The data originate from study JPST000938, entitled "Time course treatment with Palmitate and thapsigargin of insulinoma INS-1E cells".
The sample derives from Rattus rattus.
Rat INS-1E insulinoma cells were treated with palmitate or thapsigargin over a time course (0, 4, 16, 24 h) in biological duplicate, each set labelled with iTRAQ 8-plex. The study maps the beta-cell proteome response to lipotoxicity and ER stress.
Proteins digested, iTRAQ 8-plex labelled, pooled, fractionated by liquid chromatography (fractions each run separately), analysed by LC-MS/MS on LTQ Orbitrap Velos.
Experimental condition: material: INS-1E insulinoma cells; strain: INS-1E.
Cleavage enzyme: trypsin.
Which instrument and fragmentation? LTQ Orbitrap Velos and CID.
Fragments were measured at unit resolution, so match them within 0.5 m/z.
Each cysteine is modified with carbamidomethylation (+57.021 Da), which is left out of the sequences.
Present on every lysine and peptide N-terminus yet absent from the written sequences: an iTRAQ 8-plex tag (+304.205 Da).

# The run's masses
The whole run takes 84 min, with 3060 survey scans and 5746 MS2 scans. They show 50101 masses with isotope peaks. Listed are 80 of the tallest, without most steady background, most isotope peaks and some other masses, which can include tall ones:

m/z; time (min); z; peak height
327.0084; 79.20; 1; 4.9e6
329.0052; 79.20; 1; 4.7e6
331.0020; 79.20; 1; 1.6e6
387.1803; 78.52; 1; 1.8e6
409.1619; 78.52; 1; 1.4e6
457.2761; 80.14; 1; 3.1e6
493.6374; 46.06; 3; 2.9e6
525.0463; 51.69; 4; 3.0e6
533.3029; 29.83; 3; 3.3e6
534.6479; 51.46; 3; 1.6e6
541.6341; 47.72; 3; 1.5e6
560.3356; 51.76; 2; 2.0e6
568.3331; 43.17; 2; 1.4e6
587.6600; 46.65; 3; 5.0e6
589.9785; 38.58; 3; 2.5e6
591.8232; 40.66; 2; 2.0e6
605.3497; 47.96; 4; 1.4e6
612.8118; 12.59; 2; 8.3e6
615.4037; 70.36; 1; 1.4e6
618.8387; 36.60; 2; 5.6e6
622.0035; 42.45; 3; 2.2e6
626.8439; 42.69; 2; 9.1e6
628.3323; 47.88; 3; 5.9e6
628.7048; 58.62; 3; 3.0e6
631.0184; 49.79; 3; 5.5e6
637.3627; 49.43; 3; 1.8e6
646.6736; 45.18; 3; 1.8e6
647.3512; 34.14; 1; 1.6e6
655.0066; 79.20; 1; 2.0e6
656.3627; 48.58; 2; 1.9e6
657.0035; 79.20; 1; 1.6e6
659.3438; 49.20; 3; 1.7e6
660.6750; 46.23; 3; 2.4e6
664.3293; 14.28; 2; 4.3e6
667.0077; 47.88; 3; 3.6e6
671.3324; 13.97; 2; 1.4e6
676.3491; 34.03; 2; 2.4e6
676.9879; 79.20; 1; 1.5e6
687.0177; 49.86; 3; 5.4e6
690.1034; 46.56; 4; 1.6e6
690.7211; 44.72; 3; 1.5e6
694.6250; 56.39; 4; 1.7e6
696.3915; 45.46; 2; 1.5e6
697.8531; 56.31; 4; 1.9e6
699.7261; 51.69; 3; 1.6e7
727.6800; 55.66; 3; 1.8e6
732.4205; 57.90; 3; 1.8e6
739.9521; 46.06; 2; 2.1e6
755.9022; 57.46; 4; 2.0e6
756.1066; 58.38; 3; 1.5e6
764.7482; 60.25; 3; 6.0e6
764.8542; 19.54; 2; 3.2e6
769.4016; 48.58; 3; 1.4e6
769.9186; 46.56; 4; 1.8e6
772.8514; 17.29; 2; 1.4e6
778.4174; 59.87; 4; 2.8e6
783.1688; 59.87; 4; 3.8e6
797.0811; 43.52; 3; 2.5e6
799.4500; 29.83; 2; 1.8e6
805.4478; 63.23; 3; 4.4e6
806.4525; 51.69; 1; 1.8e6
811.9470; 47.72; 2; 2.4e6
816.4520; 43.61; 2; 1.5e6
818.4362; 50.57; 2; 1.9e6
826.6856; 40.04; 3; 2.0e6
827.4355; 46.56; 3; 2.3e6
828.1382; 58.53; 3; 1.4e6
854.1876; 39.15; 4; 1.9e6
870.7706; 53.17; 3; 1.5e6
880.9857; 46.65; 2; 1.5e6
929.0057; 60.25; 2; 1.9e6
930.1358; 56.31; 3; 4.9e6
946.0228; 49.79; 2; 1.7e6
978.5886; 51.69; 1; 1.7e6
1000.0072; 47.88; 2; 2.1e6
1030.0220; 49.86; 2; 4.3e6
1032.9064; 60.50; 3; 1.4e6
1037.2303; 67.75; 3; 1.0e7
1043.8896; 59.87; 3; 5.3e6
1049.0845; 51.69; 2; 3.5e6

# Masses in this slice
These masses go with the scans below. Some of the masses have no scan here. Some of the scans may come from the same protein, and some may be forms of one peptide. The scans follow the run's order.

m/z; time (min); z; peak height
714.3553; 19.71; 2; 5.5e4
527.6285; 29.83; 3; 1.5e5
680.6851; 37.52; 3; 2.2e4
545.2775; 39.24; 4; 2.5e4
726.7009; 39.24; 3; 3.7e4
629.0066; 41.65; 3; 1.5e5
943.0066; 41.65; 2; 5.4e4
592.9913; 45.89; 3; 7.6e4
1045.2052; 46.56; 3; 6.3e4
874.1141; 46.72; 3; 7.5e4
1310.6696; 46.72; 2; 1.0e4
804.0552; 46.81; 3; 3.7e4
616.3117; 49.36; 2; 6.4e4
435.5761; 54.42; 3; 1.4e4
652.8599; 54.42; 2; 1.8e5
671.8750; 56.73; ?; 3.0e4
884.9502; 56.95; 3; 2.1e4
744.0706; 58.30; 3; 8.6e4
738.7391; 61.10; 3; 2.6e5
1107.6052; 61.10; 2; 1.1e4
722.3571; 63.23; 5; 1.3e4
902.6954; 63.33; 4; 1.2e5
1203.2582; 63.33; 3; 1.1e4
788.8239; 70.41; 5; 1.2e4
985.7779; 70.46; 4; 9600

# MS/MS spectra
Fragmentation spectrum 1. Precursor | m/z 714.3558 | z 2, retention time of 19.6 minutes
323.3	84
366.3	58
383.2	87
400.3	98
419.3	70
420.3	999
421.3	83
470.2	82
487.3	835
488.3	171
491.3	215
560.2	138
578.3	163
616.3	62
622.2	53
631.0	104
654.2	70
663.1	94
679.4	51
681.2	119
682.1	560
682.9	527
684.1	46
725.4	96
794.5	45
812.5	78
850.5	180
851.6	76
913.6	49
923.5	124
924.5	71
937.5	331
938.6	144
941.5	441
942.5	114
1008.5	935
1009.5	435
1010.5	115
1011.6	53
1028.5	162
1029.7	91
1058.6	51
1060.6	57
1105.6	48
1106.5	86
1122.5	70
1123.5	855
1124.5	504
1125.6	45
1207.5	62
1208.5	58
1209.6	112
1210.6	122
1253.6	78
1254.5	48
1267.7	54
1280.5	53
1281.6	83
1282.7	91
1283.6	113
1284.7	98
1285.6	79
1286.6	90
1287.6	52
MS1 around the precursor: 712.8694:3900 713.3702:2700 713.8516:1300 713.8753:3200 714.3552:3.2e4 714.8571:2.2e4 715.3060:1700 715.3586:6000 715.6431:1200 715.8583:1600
Sequence: DASFSESPQR
Reliability: 99%
Close rivals: nothing close
From: Utrophin (Utrn, G3V7L1, Rattus norvegicus)
Ions assigned:
y3-NH3: 383.2
y3: 400.3
b1: 420.3
b1 isotope: 421.3
y4-NH3: 470.2
y4: 487.3
y4 isotope: 488.3
b2: 491.3
b3-H2O: 560.2
b3: 578.3
y5: 616.3
b4: 725.4
b5-H2O: 794.5
b5: 812.5
y7: 850.5
y7 isotope: 851.6
b6-H2O: 923.5
b6-H2O isotope: 924.5
y8: 937.5
y8 isotope: 938.6
b6: 941.5
b6 isotope: 942.5
y9: 1008.5
y9 isotope: 1009.5
b7: 1028.5
b7 isotope: 1029.7
b8: 1125.6
b9: 1253.6
b9 isotope: 1254.5

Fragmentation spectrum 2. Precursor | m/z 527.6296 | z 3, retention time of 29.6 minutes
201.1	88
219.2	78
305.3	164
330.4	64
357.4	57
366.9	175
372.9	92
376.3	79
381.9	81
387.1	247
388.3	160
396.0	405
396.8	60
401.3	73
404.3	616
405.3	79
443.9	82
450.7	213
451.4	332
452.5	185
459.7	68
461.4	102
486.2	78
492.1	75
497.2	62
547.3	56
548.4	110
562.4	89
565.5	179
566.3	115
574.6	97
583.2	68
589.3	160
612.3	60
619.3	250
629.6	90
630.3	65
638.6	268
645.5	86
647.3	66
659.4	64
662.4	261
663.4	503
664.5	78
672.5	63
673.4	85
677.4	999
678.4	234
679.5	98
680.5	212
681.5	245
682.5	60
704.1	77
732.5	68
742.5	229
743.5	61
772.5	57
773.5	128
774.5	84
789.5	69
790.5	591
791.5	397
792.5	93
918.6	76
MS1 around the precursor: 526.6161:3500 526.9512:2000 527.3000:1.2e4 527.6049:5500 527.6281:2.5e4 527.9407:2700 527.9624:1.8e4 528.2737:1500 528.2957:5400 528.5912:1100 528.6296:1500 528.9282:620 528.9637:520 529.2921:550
Sequence: QDLEQPDK
Reliability: 95%
Close rivals: nothing close
From: Retinoic acid receptor, alpha (Rara, A0A0G2JW78, Rattus norvegicus)
Ions assigned:
b4²⁺: 396.0
y1: 451.4
b5²⁺: 459.7
b2: 548.4
y3-H2O: 645.5
y3: 663.4
y3 isotope: 664.5
b4-H2O: 772.5
y4-H2O or b4-NH3: 773.5
b4: 790.5
b5: 918.6

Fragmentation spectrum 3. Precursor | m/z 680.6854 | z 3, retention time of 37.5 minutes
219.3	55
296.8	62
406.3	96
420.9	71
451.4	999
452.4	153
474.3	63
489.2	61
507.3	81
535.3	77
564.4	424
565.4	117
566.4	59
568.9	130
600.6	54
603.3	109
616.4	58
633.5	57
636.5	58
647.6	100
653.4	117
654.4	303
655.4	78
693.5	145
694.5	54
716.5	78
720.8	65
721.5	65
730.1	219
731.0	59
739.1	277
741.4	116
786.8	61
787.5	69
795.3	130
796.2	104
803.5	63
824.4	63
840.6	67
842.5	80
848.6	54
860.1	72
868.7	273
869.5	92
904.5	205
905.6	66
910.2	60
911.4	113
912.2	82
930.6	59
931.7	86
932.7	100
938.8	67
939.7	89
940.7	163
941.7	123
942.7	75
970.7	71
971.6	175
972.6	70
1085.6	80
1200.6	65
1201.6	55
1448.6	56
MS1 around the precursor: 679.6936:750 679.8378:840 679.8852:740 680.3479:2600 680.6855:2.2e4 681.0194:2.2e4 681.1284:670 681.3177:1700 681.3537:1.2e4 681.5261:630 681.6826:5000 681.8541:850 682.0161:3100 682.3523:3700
Sequence: TTFSTENDM[+15.9949]EIK
Reliability: 99%
Close rivals: nothing close
From: RB1-inducible coiled-coil protein 1 (Rb1cc1, D3ZHK4, Rattus norvegicus)
Ions assigned:
b1: 406.3
y4²⁺: 420.9
y1: 451.4
y1 isotope: 452.4
b2: 507.3
y6²⁺: 535.3
y2: 564.4
y2 isotope: 565.4
b3-H2O: 636.5
b3: 654.4
b3 isotope: 655.4
y3: 693.5
y3 isotope: 694.5
b10-H2O²⁺: 730.1
b10²⁺: 739.1
b4: 741.4
b11²⁺: 795.3
b5-H2O: 824.4
y4: 840.6
b5: 842.5
b6: 971.6
b6 isotope: 972.6
b7: 1085.6
b8: 1200.6
b8 isotope: 1201.6

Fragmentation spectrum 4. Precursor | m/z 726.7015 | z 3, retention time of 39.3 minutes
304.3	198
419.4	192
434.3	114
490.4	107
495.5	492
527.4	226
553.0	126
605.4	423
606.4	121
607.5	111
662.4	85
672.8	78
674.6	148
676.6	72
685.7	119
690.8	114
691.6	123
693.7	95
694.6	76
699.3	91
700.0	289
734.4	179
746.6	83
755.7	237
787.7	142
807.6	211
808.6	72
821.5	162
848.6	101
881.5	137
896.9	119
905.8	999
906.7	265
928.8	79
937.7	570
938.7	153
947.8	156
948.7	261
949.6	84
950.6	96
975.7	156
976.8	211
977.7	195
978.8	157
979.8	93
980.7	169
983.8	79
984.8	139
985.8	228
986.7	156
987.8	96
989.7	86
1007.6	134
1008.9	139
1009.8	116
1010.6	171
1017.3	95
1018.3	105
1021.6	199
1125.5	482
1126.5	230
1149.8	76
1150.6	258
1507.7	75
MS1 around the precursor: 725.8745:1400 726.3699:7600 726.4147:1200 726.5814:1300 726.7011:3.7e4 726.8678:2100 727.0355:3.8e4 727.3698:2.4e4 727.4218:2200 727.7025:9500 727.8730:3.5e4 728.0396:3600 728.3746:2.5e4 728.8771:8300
Sequence: NADEFEDM[+15.9949]VAEKR
Reliability: 99%
Close rivals: nothing close
From: Large ribosomal subunit protein uL16 (Rpl10, Q6PDV7, Rattus norvegicus)
Ions assigned:
y2²⁺: 304.3
b1: 419.4
b2: 490.4
y6²⁺: 527.4
b3: 605.4
b3 isotope: 606.4
y2: 607.5
b4: 734.4
y10²⁺: 787.7
y4: 807.6
y4 isotope: 808.6
b5: 881.5
y5: 906.7
b6: 1010.6
b7: 1125.5
b7 isotope: 1126.5

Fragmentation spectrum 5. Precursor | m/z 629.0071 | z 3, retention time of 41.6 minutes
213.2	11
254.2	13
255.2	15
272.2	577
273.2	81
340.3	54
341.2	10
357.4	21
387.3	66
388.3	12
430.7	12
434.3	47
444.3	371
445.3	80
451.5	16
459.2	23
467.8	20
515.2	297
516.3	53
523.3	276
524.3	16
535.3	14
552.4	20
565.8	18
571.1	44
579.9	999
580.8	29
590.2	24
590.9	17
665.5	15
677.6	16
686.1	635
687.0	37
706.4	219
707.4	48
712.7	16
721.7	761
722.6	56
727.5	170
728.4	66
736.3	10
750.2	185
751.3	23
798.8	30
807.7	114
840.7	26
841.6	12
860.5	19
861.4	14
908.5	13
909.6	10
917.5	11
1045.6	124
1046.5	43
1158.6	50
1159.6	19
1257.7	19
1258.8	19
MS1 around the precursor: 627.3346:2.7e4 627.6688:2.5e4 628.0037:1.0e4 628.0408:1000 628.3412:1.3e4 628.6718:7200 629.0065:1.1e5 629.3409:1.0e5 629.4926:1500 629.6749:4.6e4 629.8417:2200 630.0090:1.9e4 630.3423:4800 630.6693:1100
Sequence: ETGNPGGQLVLAGDPR
Reliability: 99%
Close rivals: nothing close
From: RNA helicase (Mov10, A6K3P8, Rattus norvegicus)
Ions assigned:
y2: 272.2
y3: 387.3
y3 isotope: 388.3
b1: 434.3
y4: 444.3
y4 isotope: 445.3
b8²⁺: 523.3
b9-H2O²⁺: 571.1
b9²⁺: 579.9
b11²⁺: 686.1
b4: 706.4
b4 isotope: 707.4
b12²⁺: 721.7
y7: 727.5
y7 isotope: 728.4
b13²⁺: 750.2
b14²⁺: 807.7
y8: 840.7
y8 isotope: 841.6
b8: 1045.6
b8 isotope: 1046.5
b9: 1158.6
b9 isotope: 1159.6
b10: 1257.7

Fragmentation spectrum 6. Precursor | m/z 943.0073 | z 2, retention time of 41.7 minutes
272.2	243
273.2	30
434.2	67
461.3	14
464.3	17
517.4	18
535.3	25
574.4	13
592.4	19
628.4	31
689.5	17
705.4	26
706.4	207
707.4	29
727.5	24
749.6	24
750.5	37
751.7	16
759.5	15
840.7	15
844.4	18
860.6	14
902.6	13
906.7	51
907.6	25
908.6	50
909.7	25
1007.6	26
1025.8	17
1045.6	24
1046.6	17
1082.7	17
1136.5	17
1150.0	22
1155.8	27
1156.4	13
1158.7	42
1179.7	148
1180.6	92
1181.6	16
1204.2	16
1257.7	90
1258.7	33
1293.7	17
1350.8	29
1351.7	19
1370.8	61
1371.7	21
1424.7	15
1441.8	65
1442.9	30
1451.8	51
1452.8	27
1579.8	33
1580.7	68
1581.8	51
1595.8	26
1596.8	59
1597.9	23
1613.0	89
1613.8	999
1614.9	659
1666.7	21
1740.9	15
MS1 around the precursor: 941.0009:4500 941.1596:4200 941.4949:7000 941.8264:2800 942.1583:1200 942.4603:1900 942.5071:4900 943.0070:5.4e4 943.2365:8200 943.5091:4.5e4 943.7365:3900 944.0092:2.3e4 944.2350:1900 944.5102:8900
The same neutral mass as scan 5, in a different charge state and at about the same time. Recurring here: scan 5's b1, b4, b8, b9, b10, y2 and y7.
Sequence: ETGNPGGQLVLAGDPR
Reliability: 99%
Close rivals: nothing close
From: RNA helicase (Mov10, A6K3P8, Rattus norvegicus)
Ions assigned:
y2: 272.2
b1: 434.2
b2: 535.3
b3: 592.4
y6: 628.4
b4: 706.4
b4 isotope: 707.4
y7: 727.5
y10-H2O: 1007.6
b8: 1045.6
b8 isotope: 1046.6
b9: 1158.7
y12: 1179.7
y12 isotope: 1180.6
b10: 1257.7
b10 isotope: 1258.7
y14: 1350.8
y14 isotope: 1351.7
b11: 1370.8
b11 isotope: 1371.7
b12: 1441.8
b12 isotope: 1442.9
y15: 1451.8
y15 isotope: 1452.8
b14-H2O: 1595.8
b14-NH3: 1596.8
b14-NH3 isotope: 1597.9
b14: 1613.8
b14 isotope: 1614.9

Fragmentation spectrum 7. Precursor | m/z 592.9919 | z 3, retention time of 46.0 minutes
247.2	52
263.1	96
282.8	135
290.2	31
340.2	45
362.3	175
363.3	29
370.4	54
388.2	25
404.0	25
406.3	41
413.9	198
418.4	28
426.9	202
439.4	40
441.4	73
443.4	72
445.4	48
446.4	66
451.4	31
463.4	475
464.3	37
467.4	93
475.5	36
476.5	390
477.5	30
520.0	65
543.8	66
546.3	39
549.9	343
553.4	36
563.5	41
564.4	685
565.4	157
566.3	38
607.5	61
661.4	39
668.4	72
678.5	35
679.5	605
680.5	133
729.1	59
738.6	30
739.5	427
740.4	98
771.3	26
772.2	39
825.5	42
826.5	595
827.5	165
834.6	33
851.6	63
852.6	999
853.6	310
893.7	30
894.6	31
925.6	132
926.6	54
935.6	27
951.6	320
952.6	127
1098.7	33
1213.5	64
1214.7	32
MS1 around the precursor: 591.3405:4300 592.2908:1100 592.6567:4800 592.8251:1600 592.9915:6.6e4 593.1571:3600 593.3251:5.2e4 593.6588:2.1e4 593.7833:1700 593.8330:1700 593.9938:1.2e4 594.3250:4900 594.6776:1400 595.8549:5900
Sequence: TFDAIVM[+15.9949]DP[+15.9949]K
Reliability: 90%
Close rivals: nothing close
From: Protein disulfide-isomerase A4 (Pdia4, P38659, Rattus norvegicus)
Ions assigned:
y2²⁺: 282.8
y3²⁺: 340.2
b1: 406.3
y4²⁺: 413.9
b5²⁺: 426.9
y1: 451.4
y5²⁺: 463.4
b6-H2O²⁺: 467.4
b6²⁺: 476.5
y6²⁺: 520.0
b7²⁺: 549.9
b2: 553.4
y2: 564.4
y2 isotope: 565.4
b8²⁺: 607.5
b3: 668.4
y3: 679.5
y3 isotope: 680.5
b4: 739.5
b4 isotope: 740.4
y4: 826.5
y4 isotope: 827.5
b5-H2O: 834.6
b5: 852.6
b5 isotope: 853.6
y5: 925.6
y5 isotope: 926.6
b6: 951.6
b6 isotope: 952.6
b7: 1098.7

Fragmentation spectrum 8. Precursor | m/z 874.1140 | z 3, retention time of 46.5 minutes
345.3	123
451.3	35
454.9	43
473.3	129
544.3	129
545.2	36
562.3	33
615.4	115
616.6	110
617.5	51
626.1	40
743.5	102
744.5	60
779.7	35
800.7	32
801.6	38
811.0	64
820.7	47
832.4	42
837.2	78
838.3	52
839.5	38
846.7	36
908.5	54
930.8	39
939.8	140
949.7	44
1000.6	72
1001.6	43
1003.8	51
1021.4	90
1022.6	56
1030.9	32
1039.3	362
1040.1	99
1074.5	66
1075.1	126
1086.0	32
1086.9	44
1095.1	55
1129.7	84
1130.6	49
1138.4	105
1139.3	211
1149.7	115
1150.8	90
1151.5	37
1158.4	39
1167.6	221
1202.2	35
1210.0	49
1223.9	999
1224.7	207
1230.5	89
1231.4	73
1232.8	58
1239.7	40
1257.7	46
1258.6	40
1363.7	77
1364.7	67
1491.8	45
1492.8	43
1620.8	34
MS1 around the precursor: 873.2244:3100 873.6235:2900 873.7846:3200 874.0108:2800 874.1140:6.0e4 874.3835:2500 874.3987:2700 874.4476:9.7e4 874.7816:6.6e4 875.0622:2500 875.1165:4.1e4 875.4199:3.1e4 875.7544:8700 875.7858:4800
Sequence: EQAQM[+15.9949]LQTLQEQEQAAQGLR
Reliability: 99%
Close rivals: nothing close
From: Nuclear mitotic apparatus protein 1 (Numa1, F1LW91, Rattus norvegicus)
Ions assigned:
y3: 345.3
y4: 473.3
y5: 544.3
b2: 562.3
y6: 615.4
y7: 743.5
y7 isotope: 744.5
y14²⁺: 800.7
b11²⁺: 811.0
b5: 908.5
b13²⁺: 939.8
y9: 1000.6
y9 isotope: 1001.6
b6: 1021.4
b6 isotope: 1022.6
b15²⁺: 1039.3
b16²⁺: 1074.5
y10: 1129.7
y10 isotope: 1130.6
b17²⁺: 1138.4
b7: 1149.7
b7 isotope: 1150.8
b19²⁺: 1223.9
b8-H2O: 1232.8
y11: 1257.7
y11 isotope: 1258.6
b9: 1363.7
b9 isotope: 1364.7
b10: 1491.8
b10 isotope: 1492.8
b11: 1620.8

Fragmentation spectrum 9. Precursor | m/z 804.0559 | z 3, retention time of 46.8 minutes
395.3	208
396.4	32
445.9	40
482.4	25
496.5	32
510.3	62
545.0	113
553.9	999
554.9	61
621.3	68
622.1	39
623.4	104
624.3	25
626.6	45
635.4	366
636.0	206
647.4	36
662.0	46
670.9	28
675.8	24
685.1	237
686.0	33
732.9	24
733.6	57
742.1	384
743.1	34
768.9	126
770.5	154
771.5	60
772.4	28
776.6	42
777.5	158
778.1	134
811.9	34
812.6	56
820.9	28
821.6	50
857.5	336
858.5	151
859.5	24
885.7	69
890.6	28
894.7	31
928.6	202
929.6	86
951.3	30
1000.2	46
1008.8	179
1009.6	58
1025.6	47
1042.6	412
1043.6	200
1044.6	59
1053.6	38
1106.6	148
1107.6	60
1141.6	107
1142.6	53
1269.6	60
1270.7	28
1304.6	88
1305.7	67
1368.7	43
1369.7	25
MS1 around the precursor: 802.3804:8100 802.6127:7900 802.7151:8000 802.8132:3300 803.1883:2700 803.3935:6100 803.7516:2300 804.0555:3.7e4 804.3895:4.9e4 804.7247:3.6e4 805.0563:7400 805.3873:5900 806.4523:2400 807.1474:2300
Sequence: RGEENTDYVNASFIDGYR
Reliability: 99%
Close rivals: nothing close
From: Receptor-type tyrosine-protein phosphatase alpha (Ptpra, A0A8J8YBN3, Rattus norvegicus)
Ions assigned:
y3: 395.3
y3 isotope: 396.4
b5²⁺: 445.9
b6²⁺: 496.5
y4: 510.3
b7-H2O²⁺: 545.0
b7²⁺: 553.9
y5: 623.4
y5 isotope: 624.3
b8²⁺: 635.4
b3: 647.4
b9²⁺: 685.1
b10²⁺: 742.1
y6: 770.5
y6 isotope: 771.5
b4: 776.6
b11²⁺: 777.5
b12²⁺: 820.9
y7: 857.5
y7 isotope: 858.5
b5: 890.6
b13²⁺: 894.7
y8: 928.6
y8 isotope: 929.6
b14²⁺: 951.3
b15²⁺: 1008.8
y9-NH3: 1025.6
y9: 1042.6
y9 isotope: 1043.6
b7: 1106.6
b7 isotope: 1107.6
y10: 1141.6
y10 isotope: 1142.6
b8: 1269.6
b8 isotope: 1270.7
y11: 1304.6
y11 isotope: 1305.7
b9: 1368.7
b9 isotope: 1369.7

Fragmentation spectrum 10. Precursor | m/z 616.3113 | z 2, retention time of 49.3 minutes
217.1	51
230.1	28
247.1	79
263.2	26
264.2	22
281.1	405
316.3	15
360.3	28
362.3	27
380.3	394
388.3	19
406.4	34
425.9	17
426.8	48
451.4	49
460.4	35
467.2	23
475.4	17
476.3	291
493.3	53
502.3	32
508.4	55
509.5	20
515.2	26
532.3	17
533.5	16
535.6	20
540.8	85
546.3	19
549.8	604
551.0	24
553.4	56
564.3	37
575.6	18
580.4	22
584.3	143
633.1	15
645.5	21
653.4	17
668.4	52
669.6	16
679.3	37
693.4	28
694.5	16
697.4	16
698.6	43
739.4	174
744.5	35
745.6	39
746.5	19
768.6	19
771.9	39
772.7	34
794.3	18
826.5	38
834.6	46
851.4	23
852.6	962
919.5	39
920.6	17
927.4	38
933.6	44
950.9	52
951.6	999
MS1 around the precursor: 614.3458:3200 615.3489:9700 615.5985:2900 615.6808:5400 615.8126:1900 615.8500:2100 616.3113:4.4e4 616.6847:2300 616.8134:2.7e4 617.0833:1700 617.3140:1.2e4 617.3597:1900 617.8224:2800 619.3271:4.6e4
Relative to scan 7, the neutral mass is about 545.35 Da lighter. Shared peaks include that scan's b1, b2, b3, b4, b5 and b6. Shifted by that mass: that scan's y4 to 281.1 (y2 here), y5 to 380.3 (y3 here).
Sequence: TFDAIVM[+15.9949]D
Reliability: 99%
Close rivals: nothing close
From: Protein disulfide-isomerase A4 (Pdia4, P38659, Rattus norvegicus)
Ions assigned:
y2-H2O: 263.2
y2: 281.1
y3-H2O: 362.3
y3: 380.3
b1: 406.4
y4: 493.3
b2: 553.4
y5: 564.3
b3: 668.4
b3 isotope: 669.6
y6: 679.3
b4: 739.4
y7: 826.5
b5: 852.6
b6-H2O: 933.6
b6: 951.6

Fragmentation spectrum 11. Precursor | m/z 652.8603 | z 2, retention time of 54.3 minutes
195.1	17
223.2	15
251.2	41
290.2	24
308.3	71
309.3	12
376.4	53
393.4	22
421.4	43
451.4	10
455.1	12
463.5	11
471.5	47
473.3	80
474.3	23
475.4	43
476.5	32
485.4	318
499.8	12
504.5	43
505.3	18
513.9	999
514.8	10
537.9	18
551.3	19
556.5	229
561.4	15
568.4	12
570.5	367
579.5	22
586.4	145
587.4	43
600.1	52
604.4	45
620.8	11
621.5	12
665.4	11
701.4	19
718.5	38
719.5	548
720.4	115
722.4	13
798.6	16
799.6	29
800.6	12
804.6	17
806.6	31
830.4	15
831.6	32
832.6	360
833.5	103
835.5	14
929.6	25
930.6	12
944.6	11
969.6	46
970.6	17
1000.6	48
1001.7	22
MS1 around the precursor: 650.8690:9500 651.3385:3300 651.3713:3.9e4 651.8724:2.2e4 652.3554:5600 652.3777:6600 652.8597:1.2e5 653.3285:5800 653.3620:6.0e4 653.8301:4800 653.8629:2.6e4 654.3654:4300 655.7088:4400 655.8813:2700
Sequence: AVEDIHGLF
Reliability: 99%
Close rivals: nothing close
From: Eukaryotic translation initiation factor 3 subunit A (Eif3a, Q1JU68, Rattus norvegicus)
Ions assigned:
b1: 376.4
y4: 473.3
y4 isotope: 474.3
b2: 475.4
b6²⁺: 485.4
b7²⁺: 513.9
b8²⁺: 570.5
y5 or b3-H2O: 586.4
b3: 604.4
b4: 719.5
b4 isotope: 720.4
b5: 832.6
b5 isotope: 833.5
y8: 929.6
y8 isotope: 930.6
b6: 969.6
b6 isotope: 970.6

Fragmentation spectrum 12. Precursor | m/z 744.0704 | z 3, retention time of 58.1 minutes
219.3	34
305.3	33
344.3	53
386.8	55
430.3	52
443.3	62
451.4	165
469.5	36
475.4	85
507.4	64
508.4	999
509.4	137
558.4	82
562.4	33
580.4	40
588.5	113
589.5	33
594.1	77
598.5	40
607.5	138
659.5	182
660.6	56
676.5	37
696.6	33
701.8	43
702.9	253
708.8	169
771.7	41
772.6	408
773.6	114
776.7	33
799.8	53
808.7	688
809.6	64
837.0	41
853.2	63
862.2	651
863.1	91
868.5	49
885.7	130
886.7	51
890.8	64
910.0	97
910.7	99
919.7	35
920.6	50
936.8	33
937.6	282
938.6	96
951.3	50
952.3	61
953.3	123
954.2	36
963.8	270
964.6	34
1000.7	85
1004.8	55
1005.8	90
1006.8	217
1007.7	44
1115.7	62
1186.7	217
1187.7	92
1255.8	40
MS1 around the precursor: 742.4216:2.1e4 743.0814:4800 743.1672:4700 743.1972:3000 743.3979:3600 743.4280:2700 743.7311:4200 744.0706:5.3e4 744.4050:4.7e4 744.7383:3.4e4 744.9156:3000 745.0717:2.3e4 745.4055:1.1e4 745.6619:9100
Sequence: GIIAILDDACM[+31.9898]NVGK
Reliability: 90%
Close rivals: nothing close
From: Unconventional myosin-Id (Myo1d, Q63357, Rattus norvegicus)
Ions assigned:
y1: 451.4
b2: 475.4
y2: 508.4
y2 isotope: 509.4
y7²⁺ or b8²⁺: 558.4
b3: 588.5
b9²⁺: 594.1
y3: 607.5
b4: 659.5
b4 isotope: 660.6
b5: 772.6
b5 isotope: 773.6
b13²⁺: 862.2
b6: 885.7
b6 isotope: 886.7
b7: 1000.7
b9: 1186.7
b9 isotope: 1187.7

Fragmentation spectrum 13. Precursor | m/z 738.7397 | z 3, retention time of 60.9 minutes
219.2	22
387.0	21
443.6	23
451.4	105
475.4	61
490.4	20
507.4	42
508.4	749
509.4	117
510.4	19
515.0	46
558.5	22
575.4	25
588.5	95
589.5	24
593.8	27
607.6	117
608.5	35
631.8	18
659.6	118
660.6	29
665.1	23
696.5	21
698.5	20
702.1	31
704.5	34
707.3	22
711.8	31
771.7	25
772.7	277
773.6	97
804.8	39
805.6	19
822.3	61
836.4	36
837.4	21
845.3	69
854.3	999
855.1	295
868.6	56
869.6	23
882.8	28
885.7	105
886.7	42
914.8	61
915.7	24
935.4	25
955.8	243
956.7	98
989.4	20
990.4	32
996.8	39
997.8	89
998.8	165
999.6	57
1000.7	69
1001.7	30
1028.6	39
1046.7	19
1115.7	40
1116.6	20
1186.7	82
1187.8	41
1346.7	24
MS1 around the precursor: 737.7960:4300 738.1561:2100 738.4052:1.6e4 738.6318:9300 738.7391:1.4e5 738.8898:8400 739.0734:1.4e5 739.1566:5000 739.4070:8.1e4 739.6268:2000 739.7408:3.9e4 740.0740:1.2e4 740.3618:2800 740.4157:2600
Against scan 12, the neutral mass is about 15.99 Da lighter. Shared peaks include scan 12's b4, b5, b6, b7, b9, y1, y2 and y3. Shifted by that mass, divided by the ion's charge: scan 12's b13²⁺ to 854.3.
Sequence: GIIAILDDACM[+15.9949]NVGK
Reliability: 99%
Close rivals: nothing close
From: Unconventional myosin-Id (Myo1d, Q63357, Rattus norvegicus)
Ions assigned:
y1: 451.4
b2: 475.4
y2-H2O: 490.4
y2: 508.4
y2 isotope: 509.4
y6²⁺: 515.0
b8²⁺: 558.5
b3: 588.5
y3: 607.6
y3 isotope: 608.5
b4: 659.6
b4 isotope: 660.6
y4-NH3: 704.5
b5: 772.7
b5 isotope: 773.6
b13²⁺: 854.3
y5: 868.6
y5 isotope: 869.6
b6: 885.7
b6 isotope: 886.7
b7: 1000.7
b7 isotope: 1001.7
y6: 1028.6
b8: 1115.7
b8 isotope: 1116.6
b9: 1186.7
b9 isotope: 1187.8
b10: 1346.7

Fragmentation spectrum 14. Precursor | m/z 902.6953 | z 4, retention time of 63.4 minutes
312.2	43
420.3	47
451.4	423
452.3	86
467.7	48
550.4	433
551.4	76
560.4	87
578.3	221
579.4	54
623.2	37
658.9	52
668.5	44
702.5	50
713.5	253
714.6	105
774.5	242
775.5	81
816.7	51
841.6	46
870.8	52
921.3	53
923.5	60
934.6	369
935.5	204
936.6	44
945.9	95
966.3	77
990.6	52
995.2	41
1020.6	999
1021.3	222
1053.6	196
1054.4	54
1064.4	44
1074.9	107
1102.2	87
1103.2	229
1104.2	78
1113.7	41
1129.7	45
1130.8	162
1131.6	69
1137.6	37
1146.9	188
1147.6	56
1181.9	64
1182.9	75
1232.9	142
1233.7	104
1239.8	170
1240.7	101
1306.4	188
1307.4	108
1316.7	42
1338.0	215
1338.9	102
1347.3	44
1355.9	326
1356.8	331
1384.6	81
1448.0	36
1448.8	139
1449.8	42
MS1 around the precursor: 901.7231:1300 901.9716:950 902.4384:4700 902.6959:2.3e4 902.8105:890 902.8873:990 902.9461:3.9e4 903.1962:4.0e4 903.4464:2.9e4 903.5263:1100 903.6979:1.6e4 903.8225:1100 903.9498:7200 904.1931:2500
Sequence: DSAPVCPVDASGCFTEEVTHFVGQYVK
Reliability: 99%
Close rivals: nothing close
From: Isoleucine--tRNA ligase, cytoplasmic (Iars1, F1LS86, Rattus norvegicus)
Ions assigned:
b1: 420.3
y1: 451.4
y1 isotope: 452.3
y2 or a3: 550.4
b3-H2O: 560.4
b3: 578.3
b3 isotope: 579.4
y3: 713.5
y3 isotope: 714.6
b5: 774.5
b5 isotope: 775.5
y4: 841.6
y13²⁺: 921.3
b6: 934.6
b6 isotope: 935.5
y22³⁺: 945.9
b16-H2O²⁺: 990.6
y15²⁺: 1074.9
y16²⁺: 1103.2
b8: 1130.8
b8 isotope: 1131.6
y17²⁺: 1146.9
b20²⁺: 1232.9
y19²⁺: 1239.8
b21²⁺: 1306.4
b10: 1316.7
y21²⁺: 1338.0
b22²⁺: 1355.9
b23²⁺: 1384.6

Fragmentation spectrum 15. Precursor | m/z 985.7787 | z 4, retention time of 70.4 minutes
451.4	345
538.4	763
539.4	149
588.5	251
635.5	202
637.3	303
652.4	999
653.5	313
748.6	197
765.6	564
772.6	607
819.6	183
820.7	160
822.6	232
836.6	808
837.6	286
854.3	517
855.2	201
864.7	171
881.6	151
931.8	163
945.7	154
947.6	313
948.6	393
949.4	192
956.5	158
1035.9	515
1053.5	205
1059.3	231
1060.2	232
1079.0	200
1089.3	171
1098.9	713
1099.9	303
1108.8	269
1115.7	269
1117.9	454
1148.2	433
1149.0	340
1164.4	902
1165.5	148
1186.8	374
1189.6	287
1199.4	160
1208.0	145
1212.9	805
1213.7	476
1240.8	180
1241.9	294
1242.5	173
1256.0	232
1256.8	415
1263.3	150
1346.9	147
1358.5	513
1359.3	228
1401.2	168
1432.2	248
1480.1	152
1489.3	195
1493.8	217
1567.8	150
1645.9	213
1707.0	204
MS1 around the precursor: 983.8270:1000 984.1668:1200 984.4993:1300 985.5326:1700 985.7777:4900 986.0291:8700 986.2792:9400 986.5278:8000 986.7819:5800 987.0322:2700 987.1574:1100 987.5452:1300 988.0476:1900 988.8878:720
Compared with scan 13, this peptide measures about 1725.89 Da heavier. Shared peaks include scan 13's b3, b5, b8, b9, b10 and y1.
Sequence: GIIAILDDACM[+15.9949]NVGKVTDGM[+15.9949]FLEALNSK
Reliability: 99%
Close rivals: nothing close
From: Unconventional myosin-Id (Myo1d, Q63357, Rattus norvegicus)
Ions assigned:
y1: 451.4
y2: 538.4
y2 isotope: 539.4
b3: 588.5
y3-NH3: 635.5
y3: 652.4
y3 isotope: 653.5
y4-NH3: 748.6
y4: 765.6
b5: 772.6
y5-NH3: 819.6
y5: 836.6
y5 isotope: 837.6
y6-H2O: 947.6
y6-NH3: 948.6
y14²⁺: 1089.3
b15²⁺: 1098.9
y15-H2O²⁺: 1108.8
b8: 1115.7
y15²⁺: 1117.9
b16²⁺: 1148.2
b9: 1186.8
b18²⁺: 1256.0
b10: 1346.9
b20²⁺: 1358.5
b21²⁺: 1432.2
b11: 1493.8
y12: 1645.9
b13: 1707.0

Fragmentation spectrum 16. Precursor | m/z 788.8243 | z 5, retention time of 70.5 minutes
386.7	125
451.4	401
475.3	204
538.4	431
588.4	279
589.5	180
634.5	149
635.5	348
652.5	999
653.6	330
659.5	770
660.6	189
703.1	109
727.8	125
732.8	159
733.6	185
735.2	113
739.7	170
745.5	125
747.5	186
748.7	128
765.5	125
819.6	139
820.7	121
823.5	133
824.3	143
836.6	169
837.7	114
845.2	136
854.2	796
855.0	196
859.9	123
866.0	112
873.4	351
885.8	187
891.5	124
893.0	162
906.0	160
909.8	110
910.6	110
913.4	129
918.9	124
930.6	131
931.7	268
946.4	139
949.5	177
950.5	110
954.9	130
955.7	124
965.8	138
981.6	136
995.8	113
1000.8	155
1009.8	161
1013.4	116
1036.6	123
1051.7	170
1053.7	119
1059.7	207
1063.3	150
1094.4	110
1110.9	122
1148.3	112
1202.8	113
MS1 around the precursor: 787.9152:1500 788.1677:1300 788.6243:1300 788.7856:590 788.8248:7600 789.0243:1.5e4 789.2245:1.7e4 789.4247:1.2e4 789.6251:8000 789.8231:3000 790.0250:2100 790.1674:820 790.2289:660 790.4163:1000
Same neutral mass as scan 15, in a different charge state and at about the same time. Recurring here: scan 15's b3, b16²⁺, y1, y2, y3, y4 and y5.
Sequence: GIIAILDDACM[+15.9949]NVGKVTDGM[+15.9949]FLEALNSK
Reliability: 99%
Close rivals: nothing close
From: Unconventional myosin-Id (Myo1d, Q63357, Rattus norvegicus)
Ions assigned:
y1: 451.4
b2: 475.3
y2: 538.4
b3: 588.4
y3-H2O: 634.5
y3: 652.5
y3 isotope: 653.6
b4: 659.5
b4 isotope: 660.6
y4-H2O or b11²⁺: 747.5
y4: 765.5
y12²⁺: 823.5
y5: 836.6
y5 isotope: 837.7
b13²⁺: 854.2
b14-H2O²⁺ or y13²⁺: 873.4
y6: 965.8
b7: 1000.8
b16²⁺: 1148.3

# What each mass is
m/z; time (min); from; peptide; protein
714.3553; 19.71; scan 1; DASFSESPQR; Utrn
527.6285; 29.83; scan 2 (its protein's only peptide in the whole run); QDLEQPDK; Rara (rests on one peptide)
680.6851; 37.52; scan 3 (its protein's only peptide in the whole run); TTFSTENDM[+15.9949]EIK; Rb1cc1 (rests on one peptide)
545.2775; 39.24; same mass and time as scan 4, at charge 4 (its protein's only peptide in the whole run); NADEFEDM[+15.9949]VAEKR; Rpl10 (rests on one peptide)
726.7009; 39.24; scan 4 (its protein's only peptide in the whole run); NADEFEDM[+15.9949]VAEKR; Rpl10 (rests on one peptide)
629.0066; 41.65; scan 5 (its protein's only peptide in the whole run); ETGNPGGQLVLAGDPR; Mov10 (rests on one peptide)
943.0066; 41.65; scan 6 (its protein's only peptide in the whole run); ETGNPGGQLVLAGDPR; Mov10 (rests on one peptide)
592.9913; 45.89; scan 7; TFDAIVM[+15.9949]DP[+15.9949]K; Pdia4
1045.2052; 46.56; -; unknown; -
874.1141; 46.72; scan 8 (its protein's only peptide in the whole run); EQAQM[+15.9949]LQTLQEQEQAAQGLR; Numa1 (rests on one peptide)
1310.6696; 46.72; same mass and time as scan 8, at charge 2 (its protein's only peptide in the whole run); EQAQM[+15.9949]LQTLQEQEQAAQGLR; Numa1 (rests on one peptide)
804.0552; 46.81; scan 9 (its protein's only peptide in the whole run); RGEENTDYVNASFIDGYR; Ptpra (rests on one peptide)
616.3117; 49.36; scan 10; TFDAIVM[+15.9949]D; Pdia4
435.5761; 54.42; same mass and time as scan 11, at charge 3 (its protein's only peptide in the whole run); AVEDIHGLF; Eif3a (rests on one peptide)
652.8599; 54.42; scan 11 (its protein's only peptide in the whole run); AVEDIHGLF; Eif3a (rests on one peptide)
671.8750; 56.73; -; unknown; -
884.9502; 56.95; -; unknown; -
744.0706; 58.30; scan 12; GIIAILDDACM[+31.9898]NVGK; Myo1d
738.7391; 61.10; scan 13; GIIAILDDACM[+15.9949]NVGK; Myo1d
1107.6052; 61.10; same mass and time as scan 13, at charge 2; GIIAILDDACM[+15.9949]NVGK; Myo1d
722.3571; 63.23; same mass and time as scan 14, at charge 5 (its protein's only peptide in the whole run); DSAPVCPVDASGCFTEEVTHFVGQYVK; Iars1 (rests on one peptide)
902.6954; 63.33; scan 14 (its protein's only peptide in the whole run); DSAPVCPVDASGCFTEEVTHFVGQYVK; Iars1 (rests on one peptide)
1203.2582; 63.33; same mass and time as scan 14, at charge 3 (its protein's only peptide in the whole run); DSAPVCPVDASGCFTEEVTHFVGQYVK; Iars1 (rests on one peptide)
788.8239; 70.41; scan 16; GIIAILDDACM[+15.9949]NVGKVTDGM[+15.9949]FLEALNSK; Myo1d
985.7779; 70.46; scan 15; GIIAILDDACM[+15.9949]NVGKVTDGM[+15.9949]FLEALNSK; Myo1d

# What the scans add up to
- Scans 7 and 10: 2 peptides of Protein disulfide-isomerase A4 (Pdia4, P38659, Rattus norvegicus). These scans cover residues 532-541 of its 643 residues.
- Scans 12, 13, 15 and 16: 2 peptides of Unconventional myosin-Id (Myo1d, Q63357, Rattus norvegicus). These scans cover residues 451-478 of its 1006 residues.